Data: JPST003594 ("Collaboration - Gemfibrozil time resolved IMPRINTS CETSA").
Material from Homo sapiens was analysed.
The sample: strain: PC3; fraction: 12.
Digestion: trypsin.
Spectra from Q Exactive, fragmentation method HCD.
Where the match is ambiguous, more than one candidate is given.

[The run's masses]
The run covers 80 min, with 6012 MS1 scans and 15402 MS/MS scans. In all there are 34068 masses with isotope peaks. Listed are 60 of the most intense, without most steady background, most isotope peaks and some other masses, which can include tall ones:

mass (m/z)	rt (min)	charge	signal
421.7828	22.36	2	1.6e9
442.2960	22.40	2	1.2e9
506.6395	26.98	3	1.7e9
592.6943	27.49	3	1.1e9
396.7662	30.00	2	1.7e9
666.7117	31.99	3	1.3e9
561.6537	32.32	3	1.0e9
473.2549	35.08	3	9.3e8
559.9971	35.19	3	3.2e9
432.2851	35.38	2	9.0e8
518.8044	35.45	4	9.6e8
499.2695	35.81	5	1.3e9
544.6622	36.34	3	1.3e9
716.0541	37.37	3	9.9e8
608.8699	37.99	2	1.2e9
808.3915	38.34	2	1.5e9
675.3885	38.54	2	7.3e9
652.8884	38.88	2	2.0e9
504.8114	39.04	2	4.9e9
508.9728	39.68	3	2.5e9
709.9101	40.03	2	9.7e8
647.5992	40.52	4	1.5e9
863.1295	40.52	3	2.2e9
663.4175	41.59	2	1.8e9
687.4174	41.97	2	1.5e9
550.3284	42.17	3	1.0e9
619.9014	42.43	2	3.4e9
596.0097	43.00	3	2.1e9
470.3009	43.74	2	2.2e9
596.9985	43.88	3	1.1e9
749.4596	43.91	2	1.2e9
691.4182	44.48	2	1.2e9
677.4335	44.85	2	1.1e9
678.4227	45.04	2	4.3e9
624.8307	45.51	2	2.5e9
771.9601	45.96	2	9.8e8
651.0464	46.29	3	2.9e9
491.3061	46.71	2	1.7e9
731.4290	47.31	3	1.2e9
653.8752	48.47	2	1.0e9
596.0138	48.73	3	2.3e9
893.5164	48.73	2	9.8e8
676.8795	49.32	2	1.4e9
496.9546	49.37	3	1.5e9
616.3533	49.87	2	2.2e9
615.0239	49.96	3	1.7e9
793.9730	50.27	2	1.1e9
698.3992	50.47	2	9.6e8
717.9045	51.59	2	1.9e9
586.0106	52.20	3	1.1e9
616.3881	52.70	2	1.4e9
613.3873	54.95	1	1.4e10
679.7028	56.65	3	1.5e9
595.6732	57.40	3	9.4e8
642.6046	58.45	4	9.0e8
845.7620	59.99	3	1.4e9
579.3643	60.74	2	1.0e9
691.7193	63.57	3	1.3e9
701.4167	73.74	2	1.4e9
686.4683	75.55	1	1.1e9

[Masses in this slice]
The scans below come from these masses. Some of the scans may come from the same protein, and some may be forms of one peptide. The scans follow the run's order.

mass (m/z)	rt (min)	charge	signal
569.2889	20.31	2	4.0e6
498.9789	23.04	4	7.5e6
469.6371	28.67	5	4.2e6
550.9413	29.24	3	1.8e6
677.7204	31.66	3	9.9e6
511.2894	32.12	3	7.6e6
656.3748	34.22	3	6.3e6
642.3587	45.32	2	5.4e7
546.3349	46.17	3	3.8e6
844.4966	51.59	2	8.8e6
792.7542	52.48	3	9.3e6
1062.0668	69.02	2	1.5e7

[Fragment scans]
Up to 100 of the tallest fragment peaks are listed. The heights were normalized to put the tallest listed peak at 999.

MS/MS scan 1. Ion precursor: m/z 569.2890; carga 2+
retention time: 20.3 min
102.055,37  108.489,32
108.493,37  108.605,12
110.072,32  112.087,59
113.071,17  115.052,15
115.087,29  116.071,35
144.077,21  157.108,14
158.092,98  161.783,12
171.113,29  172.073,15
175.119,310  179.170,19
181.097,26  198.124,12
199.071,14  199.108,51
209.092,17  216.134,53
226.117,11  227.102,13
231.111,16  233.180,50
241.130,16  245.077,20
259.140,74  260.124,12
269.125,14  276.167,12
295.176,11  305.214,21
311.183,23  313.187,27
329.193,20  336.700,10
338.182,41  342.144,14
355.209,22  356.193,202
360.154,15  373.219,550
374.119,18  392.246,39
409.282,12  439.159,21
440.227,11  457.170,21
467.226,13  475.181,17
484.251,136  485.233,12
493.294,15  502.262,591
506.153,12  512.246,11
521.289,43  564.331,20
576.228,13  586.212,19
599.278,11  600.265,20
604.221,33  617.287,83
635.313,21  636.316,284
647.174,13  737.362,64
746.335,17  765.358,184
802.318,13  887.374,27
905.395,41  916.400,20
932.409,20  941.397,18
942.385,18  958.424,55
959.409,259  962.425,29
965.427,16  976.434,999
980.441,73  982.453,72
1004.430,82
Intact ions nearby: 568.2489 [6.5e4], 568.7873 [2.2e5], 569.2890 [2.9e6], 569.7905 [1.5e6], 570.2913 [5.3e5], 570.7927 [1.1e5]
Possible identities:
- [TMTpro]-SEDEPTR | 99%
From: Transportin-1 (TNPO1, Q92973) (or a close relative)
Fragment assignments: imm E at 102.055 | imm R-NH3 at 112.087 | y1-H2O at 157.108 | y1-NH3 at 158.092 | int(PT-CO) at 171.113 | y1 at 175.119 | int(PT-H2O) at 181.097 | int(PT) at 199.108 | int(EP-H2O) at 209.092 | int(EP) at 227.102 | int(ED) at 245.077 | y2-NH3 at 259.140 | y2 at 276.167 | tag ion at 305.214 | y3-H2O at 355.209 | y3-NH3 at 356.193 | y3 at 373.219 | int(EDE) at 374.119 | b1 at 392.246 | y4-H2O at 484.251 | y4-NH3 at 485.233 | a2 at 493.294 | y4 at 502.262 | b2 at 521.289 | y5-H2O at 599.278 | y5-NH3 at 600.265 | y5 at 617.287 | b3 at 636.316 | a4 at 737.362 | y6 at 746.335 | b4 at 765.358

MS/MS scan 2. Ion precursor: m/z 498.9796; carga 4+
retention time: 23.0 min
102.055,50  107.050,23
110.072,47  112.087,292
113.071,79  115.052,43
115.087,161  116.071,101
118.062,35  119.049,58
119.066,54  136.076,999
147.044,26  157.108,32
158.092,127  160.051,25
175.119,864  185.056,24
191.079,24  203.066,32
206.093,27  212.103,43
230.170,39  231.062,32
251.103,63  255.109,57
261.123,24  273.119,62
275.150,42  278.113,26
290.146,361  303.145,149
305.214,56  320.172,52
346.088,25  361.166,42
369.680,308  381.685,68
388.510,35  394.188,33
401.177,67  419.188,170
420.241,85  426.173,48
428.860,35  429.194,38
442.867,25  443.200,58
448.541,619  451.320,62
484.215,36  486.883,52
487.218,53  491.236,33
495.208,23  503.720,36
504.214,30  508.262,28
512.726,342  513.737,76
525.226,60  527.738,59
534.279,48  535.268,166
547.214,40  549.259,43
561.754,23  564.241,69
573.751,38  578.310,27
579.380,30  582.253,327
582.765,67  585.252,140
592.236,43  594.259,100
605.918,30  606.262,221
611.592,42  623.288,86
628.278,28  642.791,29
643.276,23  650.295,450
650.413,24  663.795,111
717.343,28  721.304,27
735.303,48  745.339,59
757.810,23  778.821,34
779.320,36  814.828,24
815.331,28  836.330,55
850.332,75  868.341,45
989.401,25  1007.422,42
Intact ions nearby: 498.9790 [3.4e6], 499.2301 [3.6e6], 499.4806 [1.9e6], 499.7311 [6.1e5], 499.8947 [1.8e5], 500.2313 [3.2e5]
Possible identities:
- [TMTpro]-DDDYRGGGDRYEDR | 99%
From: Eukaryotic translation initiation factor 4B (EIF4B, P23588)
Fragment assignments: imm E at 102.055 | imm R-NH3 at 112.087 | imm Y at 136.076 | y1-H2O at 157.108 | y1-NH3 at 158.092 | y1 at 175.119 | int(DD-CO) at 203.066 | int(DD) at 231.062 | y2-NH3 at 273.119 | y2 at 290.146 | tag ion at 305.214 | int(YR) at 320.172 | y5-NH3^2 at 361.166 | y5^2 at 369.680 | y10^3 at 394.188 | y3-H2O at 401.177 | y3 at 419.188 | b1 at 420.241 | y11^3 at 448.541 | y8^2 at 484.215 | y12^3 at 486.883 | y12^3 13C at 487.218 | y9-H2O^2 at 503.720 | y9-NH3^2 at 504.214 | y9^2 at 512.726 | y13^3 at 525.226 | b2 at 535.268 | b8-H2O^2 at 561.754 | y4-H2O at 564.241 | y4 at 582.253 | b9^2 at 628.278 | b3 at 650.295 | y11-NH3^2 at 663.795 | y12-NH3^2 at 721.304 | y13-NH3^2 at 778.821 | y13-NH3^2 13C at 779.320 | y9-NH3 at 1007.422

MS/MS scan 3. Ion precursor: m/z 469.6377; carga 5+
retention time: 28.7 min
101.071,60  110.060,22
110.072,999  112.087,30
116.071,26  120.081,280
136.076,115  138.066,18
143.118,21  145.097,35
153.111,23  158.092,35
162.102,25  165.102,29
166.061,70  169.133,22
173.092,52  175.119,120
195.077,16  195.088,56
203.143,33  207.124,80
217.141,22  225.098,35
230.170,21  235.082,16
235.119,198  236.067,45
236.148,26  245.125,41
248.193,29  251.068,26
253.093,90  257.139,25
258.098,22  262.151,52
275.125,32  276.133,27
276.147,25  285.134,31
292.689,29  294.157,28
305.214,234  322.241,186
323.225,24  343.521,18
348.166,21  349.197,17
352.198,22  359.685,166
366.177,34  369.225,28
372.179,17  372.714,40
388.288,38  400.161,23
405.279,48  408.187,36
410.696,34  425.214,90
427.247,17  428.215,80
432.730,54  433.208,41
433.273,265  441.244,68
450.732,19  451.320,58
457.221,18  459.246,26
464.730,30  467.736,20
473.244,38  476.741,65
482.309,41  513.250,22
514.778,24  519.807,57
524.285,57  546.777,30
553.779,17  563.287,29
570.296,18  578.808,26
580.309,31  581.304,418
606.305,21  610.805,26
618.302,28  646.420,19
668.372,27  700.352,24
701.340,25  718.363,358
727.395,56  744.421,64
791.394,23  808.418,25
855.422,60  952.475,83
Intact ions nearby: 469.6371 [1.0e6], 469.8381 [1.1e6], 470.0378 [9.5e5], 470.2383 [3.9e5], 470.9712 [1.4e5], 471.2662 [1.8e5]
Possible identities:
- [TMTpro]-QM[Oxidation]LDHFQATPHHGVYSR | 99%
From: Dipeptidyl peptidase 9 (DPP9, Q86TI2)
Fragment assignments: imm Q at 101.071 | imm H at 110.072 | imm R-NH3 at 112.087 | imm F at 120.081 | imm Y at 136.076 | int(AT-CO) at 145.097 | y1-NH3 at 158.092 | int(AT) at 173.092 | y1 at 175.119 | int(HG) at 195.088 | int(PH-CO) at 207.124 | int(DH-CO) at 225.098 | int(PH) at 235.119 | y2-NH3 at 245.125 | int(DH) at 253.093 | int(HF-CO) at 257.139 | y2 at 262.151 | int(HH) at 275.125 | int(FQ) at 276.133 | int(HF) at 285.134 | int(HGV) at 294.157 | tag ion at 305.214 | y6^2 at 359.685 | int(LDH) at 366.177 | int(PHH) at 372.179 | int(DHF) at 400.161 | a1 at 405.279 | y3-NH3 at 408.187 | y3 at 425.214 | y7^2 at 428.215 | b1 at 433.273 | int(HGVY) at 457.221 | b5-NH3^2 at 464.730 | y8-H2O^2 at 467.736 | b5^2 at 473.244 | y8^2 at 476.741 | y4 at 524.285 | b6^2 at 546.777 | y10-H2O^2 at 553.779 | b2-NH3 at 563.287 | b2 at 580.309 | y5 at 581.304 | b7^2 at 610.805 | y11-NH3^2 at 618.302 | y12^2 at 700.352 | y6-NH3 at 701.340 | y6 at 718.363 | b4-CH4SO at 744.421 | b4-NH3 at 791.394 | b4 at 808.418 | y7 at 855.422 | y8 at 952.475

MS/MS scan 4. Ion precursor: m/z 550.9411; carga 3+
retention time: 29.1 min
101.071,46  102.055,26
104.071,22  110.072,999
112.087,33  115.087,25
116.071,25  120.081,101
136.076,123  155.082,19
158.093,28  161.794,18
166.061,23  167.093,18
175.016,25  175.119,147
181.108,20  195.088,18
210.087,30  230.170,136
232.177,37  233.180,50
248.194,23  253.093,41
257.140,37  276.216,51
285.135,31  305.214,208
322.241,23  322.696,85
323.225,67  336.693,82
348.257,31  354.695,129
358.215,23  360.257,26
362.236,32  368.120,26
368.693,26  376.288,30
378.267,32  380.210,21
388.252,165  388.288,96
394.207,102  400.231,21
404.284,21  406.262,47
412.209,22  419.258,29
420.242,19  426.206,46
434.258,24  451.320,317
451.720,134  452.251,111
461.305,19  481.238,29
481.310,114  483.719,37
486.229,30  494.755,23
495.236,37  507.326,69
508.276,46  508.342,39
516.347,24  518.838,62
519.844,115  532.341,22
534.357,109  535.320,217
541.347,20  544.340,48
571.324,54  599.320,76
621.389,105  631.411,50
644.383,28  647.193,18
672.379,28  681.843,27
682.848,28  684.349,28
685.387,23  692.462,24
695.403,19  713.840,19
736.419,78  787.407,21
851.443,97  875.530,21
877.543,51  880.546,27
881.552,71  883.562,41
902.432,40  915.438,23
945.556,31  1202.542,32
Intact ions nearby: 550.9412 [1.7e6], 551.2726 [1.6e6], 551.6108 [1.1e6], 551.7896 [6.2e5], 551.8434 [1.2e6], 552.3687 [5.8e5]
Possible identities:
- [TMTpro]-M[Oxidation]FHDDSM[Oxidation]K[TMTpro] | 99%
From: Chromatin assembly factor 1 subunit B (CHAF1B, Q13112)
Fragment assignments: imm H at 110.072 | imm F at 120.081 | tag ion at 305.214 | int(HDD) at 368.120 | b3^2 at 368.693 | b4^2 at 426.206 | y1 at 451.320 | b1 at 452.251 | b5^2 at 483.719 | y2-CH4SO at 534.357 | b2-CH4SO at 535.320 | a2 at 571.324 | b2 at 599.320 | y3-CH4SO at 621.389 | b3-CH4SO at 672.379 | y3 at 685.387 | y4-CH4SO at 736.419 | b4-CH4SO at 787.407 | y5-CH4SO at 851.443 | b5-CH4SO at 902.432 | y5 at 915.438

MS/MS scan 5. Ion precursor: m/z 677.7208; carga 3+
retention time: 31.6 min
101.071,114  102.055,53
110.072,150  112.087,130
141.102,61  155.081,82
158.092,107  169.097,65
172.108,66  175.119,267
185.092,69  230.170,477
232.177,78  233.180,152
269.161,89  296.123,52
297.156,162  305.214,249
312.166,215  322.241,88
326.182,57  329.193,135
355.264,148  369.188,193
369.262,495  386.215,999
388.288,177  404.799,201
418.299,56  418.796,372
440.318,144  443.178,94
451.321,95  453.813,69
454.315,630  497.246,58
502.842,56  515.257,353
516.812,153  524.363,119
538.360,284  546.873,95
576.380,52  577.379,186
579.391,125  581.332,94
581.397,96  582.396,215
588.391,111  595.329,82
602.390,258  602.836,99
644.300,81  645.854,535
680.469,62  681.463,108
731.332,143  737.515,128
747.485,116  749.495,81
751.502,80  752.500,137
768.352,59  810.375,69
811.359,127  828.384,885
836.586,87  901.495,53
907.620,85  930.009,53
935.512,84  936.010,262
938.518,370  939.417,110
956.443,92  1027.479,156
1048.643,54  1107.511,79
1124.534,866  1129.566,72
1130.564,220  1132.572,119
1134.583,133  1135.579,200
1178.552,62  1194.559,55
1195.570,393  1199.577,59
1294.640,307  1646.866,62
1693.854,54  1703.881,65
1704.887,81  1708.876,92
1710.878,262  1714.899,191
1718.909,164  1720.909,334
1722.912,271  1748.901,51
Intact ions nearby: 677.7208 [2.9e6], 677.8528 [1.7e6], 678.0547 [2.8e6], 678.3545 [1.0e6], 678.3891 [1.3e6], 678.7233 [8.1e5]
Possible identities:
- [TMTpro]-K[TMTpro]VAPAQPSEEGPGR | 99%
From: Eukaryotic translation initiation factor 4B (EIF4B, P23588)
Fragment assignments: imm Q at 101.071 | imm E at 102.055 | imm R-NH3 at 112.087 | int(AP-CO) at 141.102 | int(GP) at 155.081 | y1-NH3 at 158.092 | int(AP) at 169.097 | y1 at 175.119 | int(PS) at 185.092 | int(PAQ) at 297.156 | tag ion at 305.214 | y3-NH3 at 312.166 | y3 at 329.193 | y4-NH3 at 369.188 | b1^2 at 369.262 | y4 at 386.215 | b2^2 at 418.796 | int(PSEE) at 443.178 | b3^2 at 454.315 | y5-H2O at 497.246 | b4^2 at 502.842 | y5 at 515.257 | b5^2 at 538.360 | b6^2 at 602.390 | y6 at 644.300 | y7 at 731.332 | b1 at 737.515 | y8-H2O at 810.375 | y8-NH3 at 811.359 | y8 at 828.384 | b2 at 836.586 | b3 at 907.620 | y9-NH3 at 939.417 | y9 at 956.443 | y10 at 1027.479 | y11-NH3 at 1107.511 | y11 at 1124.534 | y12-NH3 at 1178.552 | y12 at 1195.570 | y13 at 1294.640

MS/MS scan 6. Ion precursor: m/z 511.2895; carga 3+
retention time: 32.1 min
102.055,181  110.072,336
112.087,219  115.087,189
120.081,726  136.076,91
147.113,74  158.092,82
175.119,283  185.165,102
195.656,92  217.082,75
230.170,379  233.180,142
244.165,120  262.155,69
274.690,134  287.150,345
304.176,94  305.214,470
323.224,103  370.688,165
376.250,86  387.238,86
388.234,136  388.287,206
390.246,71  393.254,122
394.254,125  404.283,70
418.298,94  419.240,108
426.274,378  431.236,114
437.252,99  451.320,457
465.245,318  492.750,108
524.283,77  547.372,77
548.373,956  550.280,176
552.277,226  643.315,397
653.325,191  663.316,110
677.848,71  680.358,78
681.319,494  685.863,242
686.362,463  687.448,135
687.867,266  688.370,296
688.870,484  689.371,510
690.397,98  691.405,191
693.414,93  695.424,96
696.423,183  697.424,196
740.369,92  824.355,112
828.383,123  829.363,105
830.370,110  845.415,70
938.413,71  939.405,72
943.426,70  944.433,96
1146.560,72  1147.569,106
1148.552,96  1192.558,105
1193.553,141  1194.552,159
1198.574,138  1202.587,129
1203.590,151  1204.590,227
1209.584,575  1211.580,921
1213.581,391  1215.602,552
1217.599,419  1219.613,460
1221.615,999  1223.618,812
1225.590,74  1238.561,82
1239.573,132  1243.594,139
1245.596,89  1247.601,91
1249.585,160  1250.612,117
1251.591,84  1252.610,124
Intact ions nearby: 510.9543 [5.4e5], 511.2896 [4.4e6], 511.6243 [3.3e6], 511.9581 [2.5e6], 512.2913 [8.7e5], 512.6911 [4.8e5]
Possible identities:
- [TMTpro]-C[Carbamidomethyl]SEFRPK[TMTpro] | 98%
From: High mobility group protein B3 (HMGB3, O15347)
Fragment assignments: imm E at 102.055 | imm R-NH3 at 112.087 | imm F at 120.081 | y2^2 at 274.690 | tag ion at 305.214 | y4^2 at 426.274 | a1 at 437.252 | y1 at 451.320 | b1 at 465.245 | b5^2 at 492.750 | a2 at 524.283 | y2 at 548.373 | b2 at 552.277 | a3 at 653.325 | b3-H2O at 663.316 | b3 at 681.319 | y3-NH3 at 687.448 | b4 at 828.383

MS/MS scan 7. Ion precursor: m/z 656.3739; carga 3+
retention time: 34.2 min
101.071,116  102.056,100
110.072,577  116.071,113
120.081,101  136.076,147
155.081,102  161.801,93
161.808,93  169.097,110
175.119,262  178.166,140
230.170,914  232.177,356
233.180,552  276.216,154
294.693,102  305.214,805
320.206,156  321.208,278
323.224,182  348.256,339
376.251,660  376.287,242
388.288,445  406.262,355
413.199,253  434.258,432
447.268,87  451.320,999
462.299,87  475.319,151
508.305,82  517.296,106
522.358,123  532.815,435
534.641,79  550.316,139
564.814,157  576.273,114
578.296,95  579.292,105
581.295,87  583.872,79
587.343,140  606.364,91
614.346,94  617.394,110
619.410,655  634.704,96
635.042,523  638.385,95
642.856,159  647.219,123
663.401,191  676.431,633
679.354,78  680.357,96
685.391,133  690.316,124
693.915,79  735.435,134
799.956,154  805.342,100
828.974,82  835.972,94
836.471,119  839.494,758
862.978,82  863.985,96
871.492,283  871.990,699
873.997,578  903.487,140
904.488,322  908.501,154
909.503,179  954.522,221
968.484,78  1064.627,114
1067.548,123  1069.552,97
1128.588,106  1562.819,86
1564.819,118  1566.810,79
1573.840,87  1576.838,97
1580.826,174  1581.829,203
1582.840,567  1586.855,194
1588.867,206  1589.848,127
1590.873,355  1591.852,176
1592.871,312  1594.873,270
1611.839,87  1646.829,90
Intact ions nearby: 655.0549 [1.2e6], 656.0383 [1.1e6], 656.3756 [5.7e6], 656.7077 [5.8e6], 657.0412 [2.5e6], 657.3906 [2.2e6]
Possible identities:
- [TMTpro]-EM[Oxidation]K[TMTpro]DYGPAK[TMTpro] | 99%
From: High mobility group protein B3 (HMGB3, O15347)
Fragment assignments: imm E at 102.056 | imm Y at 136.076 | tag ion at 305.214 | a1 at 406.262 | b1 at 434.258 | y1 at 451.320 | b2-CH4SO at 517.296 | y2 at 522.358 | b4^2 at 564.814 | b2 at 581.295 | y3 at 619.410 | p-CH4SO^3 at 635.042 | y4 at 676.431 | y7^2 at 693.915 | y5 at 839.494 | y6 at 954.522 | b4-CH4SO at 1064.627

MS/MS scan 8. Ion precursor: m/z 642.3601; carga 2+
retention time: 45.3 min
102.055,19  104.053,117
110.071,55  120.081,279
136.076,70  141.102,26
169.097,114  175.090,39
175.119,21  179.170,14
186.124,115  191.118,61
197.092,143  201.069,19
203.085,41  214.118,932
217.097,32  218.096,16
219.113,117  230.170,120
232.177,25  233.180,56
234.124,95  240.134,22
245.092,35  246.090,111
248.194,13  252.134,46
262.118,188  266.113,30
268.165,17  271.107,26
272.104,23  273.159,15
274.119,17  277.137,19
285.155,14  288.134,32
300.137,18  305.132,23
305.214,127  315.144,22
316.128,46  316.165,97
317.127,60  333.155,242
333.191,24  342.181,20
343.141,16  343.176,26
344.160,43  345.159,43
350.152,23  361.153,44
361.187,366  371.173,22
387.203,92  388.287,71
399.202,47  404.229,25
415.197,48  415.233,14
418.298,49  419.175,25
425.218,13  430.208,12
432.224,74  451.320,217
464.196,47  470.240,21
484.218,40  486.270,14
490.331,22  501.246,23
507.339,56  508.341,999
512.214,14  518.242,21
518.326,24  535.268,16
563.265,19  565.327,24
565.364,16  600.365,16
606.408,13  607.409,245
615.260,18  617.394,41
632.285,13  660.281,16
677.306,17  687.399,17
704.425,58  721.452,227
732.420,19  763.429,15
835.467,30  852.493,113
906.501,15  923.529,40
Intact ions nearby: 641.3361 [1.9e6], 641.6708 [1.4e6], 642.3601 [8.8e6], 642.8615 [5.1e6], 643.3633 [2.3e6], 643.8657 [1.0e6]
Possible identities:
- VNFAMNVGK[TMTpro] | 99%
From: Pyruvate kinase PKM (PKM, P14618)
Fragment assignments: imm M at 104.053 | imm F at 120.081 | int(AM-CO) at 175.090 | a2 at 186.124 | int(FA-CO) at 191.118 | b2-NH3 at 197.092 | int(AM) at 203.085 | b2 at 214.118 | int(MN-CO) at 218.096 | int(FA) at 219.113 | int(NF-CO) at 234.124 | int(MN) at 246.090 | int(NF) at 262.118 | tag ion at 305.214 | int(AMN) at 317.127 | int(NFA) at 333.155 | a3 at 333.191 | b3-H2O at 343.176 | b3-NH3 at 344.160 | int(MNV) at 345.159 | int(FAM) at 350.152 | b3 at 361.187 | a4 at 404.229 | b4-NH3 at 415.197 | b4 at 432.224 | y1 at 451.320 | int(NFAM) at 464.196 | y2-H2O at 490.331 | y2 at 508.341 | a5 at 535.268 | b5 at 563.265 | y3 at 607.409 | b6-NH3 at 660.281 | b6 at 677.306 | y4-NH3 at 704.425 | y4 at 721.452 | y5-NH3 at 835.467 | y5 at 852.493 | y6-NH3 at 906.501 | y6 at 923.529

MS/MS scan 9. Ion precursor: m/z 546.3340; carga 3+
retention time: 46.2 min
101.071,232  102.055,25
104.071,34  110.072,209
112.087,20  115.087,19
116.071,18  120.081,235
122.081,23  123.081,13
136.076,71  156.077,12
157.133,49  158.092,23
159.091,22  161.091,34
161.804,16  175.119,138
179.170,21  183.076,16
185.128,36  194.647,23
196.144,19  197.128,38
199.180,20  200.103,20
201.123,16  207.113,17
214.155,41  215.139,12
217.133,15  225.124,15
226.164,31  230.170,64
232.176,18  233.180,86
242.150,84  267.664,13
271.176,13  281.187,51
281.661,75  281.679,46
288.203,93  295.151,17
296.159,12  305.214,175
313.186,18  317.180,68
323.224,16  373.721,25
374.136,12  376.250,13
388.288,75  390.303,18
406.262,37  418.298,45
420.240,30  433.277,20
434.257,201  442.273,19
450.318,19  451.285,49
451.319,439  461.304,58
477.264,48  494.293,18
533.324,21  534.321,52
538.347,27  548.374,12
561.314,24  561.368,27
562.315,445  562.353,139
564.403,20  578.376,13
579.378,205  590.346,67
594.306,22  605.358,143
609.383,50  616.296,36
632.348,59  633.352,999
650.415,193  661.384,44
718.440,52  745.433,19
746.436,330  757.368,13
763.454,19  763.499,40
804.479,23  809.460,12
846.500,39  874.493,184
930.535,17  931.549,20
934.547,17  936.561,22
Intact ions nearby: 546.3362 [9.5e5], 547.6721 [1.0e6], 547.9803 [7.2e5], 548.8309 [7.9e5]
Possible identities:
- [TMTpro]-EQALQLAQK[TMTpro] | 99%
From: Succinate--CoA ligase [ADP-forming] subunit beta, mitochondrial (SUCLA2, Q9P2R7)
Fragment assignments: imm Q at 101.071 | imm E at 102.055 | int(AL-CO) at 157.133 | int(AL) at 185.128 | int(QA) at 200.103 | int(LQ-CO) at 214.155 | y1^2 at 226.164 | int(LQ) at 242.150 | y2-NH3^2 at 281.679 | tag ion at 305.214 | int(QAL) at 313.186 | a1 at 406.262 | b1 at 434.257 | y1 at 451.319 | a2 at 534.321 | y7^2 at 538.347 | y2-H2O at 561.368 | b2 at 562.315 | y2-NH3 at 562.353 | y2 at 579.378 | a3 at 605.358 | b3 at 633.352 | y3 at 650.415 | a4 at 718.440 | b4 at 746.436 | y4 at 763.499 | a5 at 846.500 | b5 at 874.493

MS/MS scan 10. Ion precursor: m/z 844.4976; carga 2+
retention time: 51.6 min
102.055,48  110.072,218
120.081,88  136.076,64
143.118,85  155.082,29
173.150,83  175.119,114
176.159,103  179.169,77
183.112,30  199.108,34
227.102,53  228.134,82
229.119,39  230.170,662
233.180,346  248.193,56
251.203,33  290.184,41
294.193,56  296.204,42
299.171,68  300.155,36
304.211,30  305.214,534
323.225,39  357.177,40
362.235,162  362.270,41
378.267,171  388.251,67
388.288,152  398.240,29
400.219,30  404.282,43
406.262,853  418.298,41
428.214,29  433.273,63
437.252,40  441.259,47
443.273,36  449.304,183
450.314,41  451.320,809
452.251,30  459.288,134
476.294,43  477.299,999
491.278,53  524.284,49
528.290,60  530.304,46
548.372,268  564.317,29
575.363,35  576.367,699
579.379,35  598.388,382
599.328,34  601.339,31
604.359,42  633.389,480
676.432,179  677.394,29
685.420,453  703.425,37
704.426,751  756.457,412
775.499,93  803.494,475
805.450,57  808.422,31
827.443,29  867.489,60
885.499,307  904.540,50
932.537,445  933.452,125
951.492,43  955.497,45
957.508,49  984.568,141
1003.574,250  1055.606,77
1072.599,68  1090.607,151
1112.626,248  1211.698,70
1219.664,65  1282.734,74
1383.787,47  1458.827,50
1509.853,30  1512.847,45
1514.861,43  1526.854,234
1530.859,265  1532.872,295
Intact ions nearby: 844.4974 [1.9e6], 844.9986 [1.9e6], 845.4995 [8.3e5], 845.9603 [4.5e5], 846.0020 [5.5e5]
Possible identities:
- [TMTpro]-TAVGAVEASFK[TMTpro] | 99%
From: Pyruvate kinase PKM (PKM, P14618)
Fragment assignments: imm E at 102.055 | imm F at 120.081 | int(AVG) at 228.134 | int(VE) at 229.119 | int(AVGA) at 299.171 | int(AVE) at 300.155 | tag ion at 305.214 | int(GAVE) at 357.177 | a1 at 378.267 | b1 at 406.262 | a2 at 449.304 | y1 at 451.320 | b2-H2O at 459.288 | b2 at 477.299 | a3 at 548.372 | b3 at 576.367 | y2 at 598.388 | b4 at 633.389 | a5 at 676.432 | y3 at 685.420 | b5 at 704.426 | y4 at 756.457 | a6 at 775.499 | b6 at 803.494 | y5-H2O at 867.489 | y5 at 885.499 | a7 at 904.540 | b7 at 932.537 | y6 at 984.568 | b8 at 1003.574 | y7 at 1055.606 | b9-H2O at 1072.599 | b9 at 1090.607 | y8 at 1112.626 | y9 at 1211.698 | b10-H2O at 1219.664 | y10 at 1282.734

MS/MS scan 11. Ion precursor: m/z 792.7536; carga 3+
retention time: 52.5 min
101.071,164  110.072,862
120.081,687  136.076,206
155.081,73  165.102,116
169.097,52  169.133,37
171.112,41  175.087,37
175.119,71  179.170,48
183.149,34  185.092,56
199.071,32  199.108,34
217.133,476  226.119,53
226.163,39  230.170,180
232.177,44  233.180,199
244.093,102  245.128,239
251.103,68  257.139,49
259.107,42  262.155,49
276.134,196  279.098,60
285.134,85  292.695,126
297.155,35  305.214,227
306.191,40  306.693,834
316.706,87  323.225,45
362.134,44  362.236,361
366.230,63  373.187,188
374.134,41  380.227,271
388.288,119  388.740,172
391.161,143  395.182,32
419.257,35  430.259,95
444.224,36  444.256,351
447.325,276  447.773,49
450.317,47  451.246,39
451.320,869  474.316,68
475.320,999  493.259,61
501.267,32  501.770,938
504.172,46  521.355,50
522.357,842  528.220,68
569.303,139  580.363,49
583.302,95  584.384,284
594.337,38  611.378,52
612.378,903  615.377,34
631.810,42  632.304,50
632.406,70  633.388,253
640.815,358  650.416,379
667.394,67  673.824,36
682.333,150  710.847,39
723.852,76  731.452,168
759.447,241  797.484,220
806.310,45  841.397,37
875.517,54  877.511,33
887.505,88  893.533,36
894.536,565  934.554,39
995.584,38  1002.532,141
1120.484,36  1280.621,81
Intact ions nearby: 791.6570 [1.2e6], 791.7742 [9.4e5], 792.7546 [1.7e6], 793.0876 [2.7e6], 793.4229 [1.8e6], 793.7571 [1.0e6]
Possible identities:
- [TMTpro]-GIHFQDYDTTPFQAK[TMTpro] | 99%
From: 15-hydroxyprostaglandin dehydrogenase [NAD(+)] (HPGD, P15428)
Fragment assignments: imm Q at 101.071 | imm H at 110.072 | imm F at 120.081 | imm Y at 136.076 | int(TP-CO) at 171.112 | int(TP) at 199.108 | int(PF-CO) at 217.133 | y1^2 at 226.163 | int(QD) at 244.093 | int(PF) at 245.128 | int(DY-CO) at 251.103 | int(HF-CO) at 257.139 | int(FQ) at 276.134 | int(DY) at 279.098 | int(HF) at 285.134 | tag ion at 305.214 | b3^2 at 306.693 | b1 at 362.236 | int(PFQ) at 373.187 | b4^2 at 380.227 | int(FQD) at 391.161 | int(PFQA) at 444.224 | b5^2 at 444.256 | a2 at 447.325 | y5^2 at 447.773 | y1 at 451.320 | b2 at 475.320 | b6-NH3^2 at 493.259 | b6^2 at 501.770 | y2 at 522.357 | int(HFQD) at 528.220 | b7^2 at 583.302 | a3 at 584.384 | b3 at 612.378 | b8-H2O^2 at 631.810 | b8-NH3^2 at 632.304 | y3-H2O at 632.406 | y3-NH3 at 633.388 | b8^2 at 640.815 | y3 at 650.416 | b9-H2O^2 at 682.333 | a4 at 731.452 | b4 at 759.447 | y4 at 797.484 | y5-NH3 at 877.511 | b5 at 887.505 | y5 at 894.536 | y6 at 995.584 | b6 at 1002.532 | b8 at 1280.621

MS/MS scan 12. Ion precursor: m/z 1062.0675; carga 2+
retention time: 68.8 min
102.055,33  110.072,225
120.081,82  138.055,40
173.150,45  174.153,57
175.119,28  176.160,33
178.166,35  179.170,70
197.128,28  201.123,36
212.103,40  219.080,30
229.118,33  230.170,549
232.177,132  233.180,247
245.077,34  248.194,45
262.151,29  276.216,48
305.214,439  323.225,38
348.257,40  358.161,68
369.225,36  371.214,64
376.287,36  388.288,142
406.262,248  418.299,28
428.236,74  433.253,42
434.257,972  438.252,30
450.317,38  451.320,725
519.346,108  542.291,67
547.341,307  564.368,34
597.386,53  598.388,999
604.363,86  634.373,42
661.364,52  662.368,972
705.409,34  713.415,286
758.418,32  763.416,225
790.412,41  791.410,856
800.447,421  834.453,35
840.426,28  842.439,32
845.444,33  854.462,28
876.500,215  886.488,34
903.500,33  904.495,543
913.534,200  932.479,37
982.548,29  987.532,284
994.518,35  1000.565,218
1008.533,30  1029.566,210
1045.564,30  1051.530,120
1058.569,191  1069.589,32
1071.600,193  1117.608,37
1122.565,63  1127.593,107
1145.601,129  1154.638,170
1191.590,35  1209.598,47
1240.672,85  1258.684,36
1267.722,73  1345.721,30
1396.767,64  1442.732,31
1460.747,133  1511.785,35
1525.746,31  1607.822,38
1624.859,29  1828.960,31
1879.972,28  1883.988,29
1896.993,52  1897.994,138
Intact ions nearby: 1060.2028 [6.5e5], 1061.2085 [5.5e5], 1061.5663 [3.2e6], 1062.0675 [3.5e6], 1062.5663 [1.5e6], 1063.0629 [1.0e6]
Possible identities: no confident match

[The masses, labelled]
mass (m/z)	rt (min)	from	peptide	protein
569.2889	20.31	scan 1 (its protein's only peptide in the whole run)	[TMTpro]-SEDEPTR	TNPO1 (or a close relative) (rests on one peptide)
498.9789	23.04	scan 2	[TMTpro]-DDDYRGGGDRYEDR	EIF4B
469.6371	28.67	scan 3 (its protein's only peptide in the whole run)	[TMTpro]-QM[Oxidation]LDHFQATPHHGVYSR	DPP9 (rests on one peptide)
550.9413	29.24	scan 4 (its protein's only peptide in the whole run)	[TMTpro]-M[Oxidation]FHDDSM[Oxidation]K[TMTpro]	CHAF1B (rests on one peptide)
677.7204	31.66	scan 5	[TMTpro]-K[TMTpro]VAPAQPSEEGPGR	EIF4B
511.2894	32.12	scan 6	[TMTpro]-C[Carbamidomethyl]SEFRPK[TMTpro]	HMGB3
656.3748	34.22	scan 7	[TMTpro]-EM[Oxidation]K[TMTpro]DYGPAK[TMTpro]	HMGB3
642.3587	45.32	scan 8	VNFAMNVGK[TMTpro]	PKM
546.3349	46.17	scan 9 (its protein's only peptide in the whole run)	[TMTpro]-EQALQLAQK[TMTpro]	SUCLA2 (rests on one peptide)
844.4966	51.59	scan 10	[TMTpro]-TAVGAVEASFK[TMTpro]	PKM
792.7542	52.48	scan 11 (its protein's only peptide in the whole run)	[TMTpro]-GIHFQDYDTTPFQAK[TMTpro]	HPGD (rests on one peptide)
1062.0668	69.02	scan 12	unassigned	-

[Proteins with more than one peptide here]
- Scans 2 and 5: 2 peptides of Eukaryotic translation initiation factor 4B (EIF4B, P23588). These scans cover residues 288-301 and 511-524 of its 611 residues.
- Scans 6 and 7: 2 peptides of High mobility group protein B3 (HMGB3, O15347). These scans cover residues 74-82 and 104-110 of its 200 residues.
- Scans 8 and 10: 2 peptides of Pyruvate kinase PKM (PKM, P14618). These scans cover residues 412-422 and 490-498 of its 531 residues.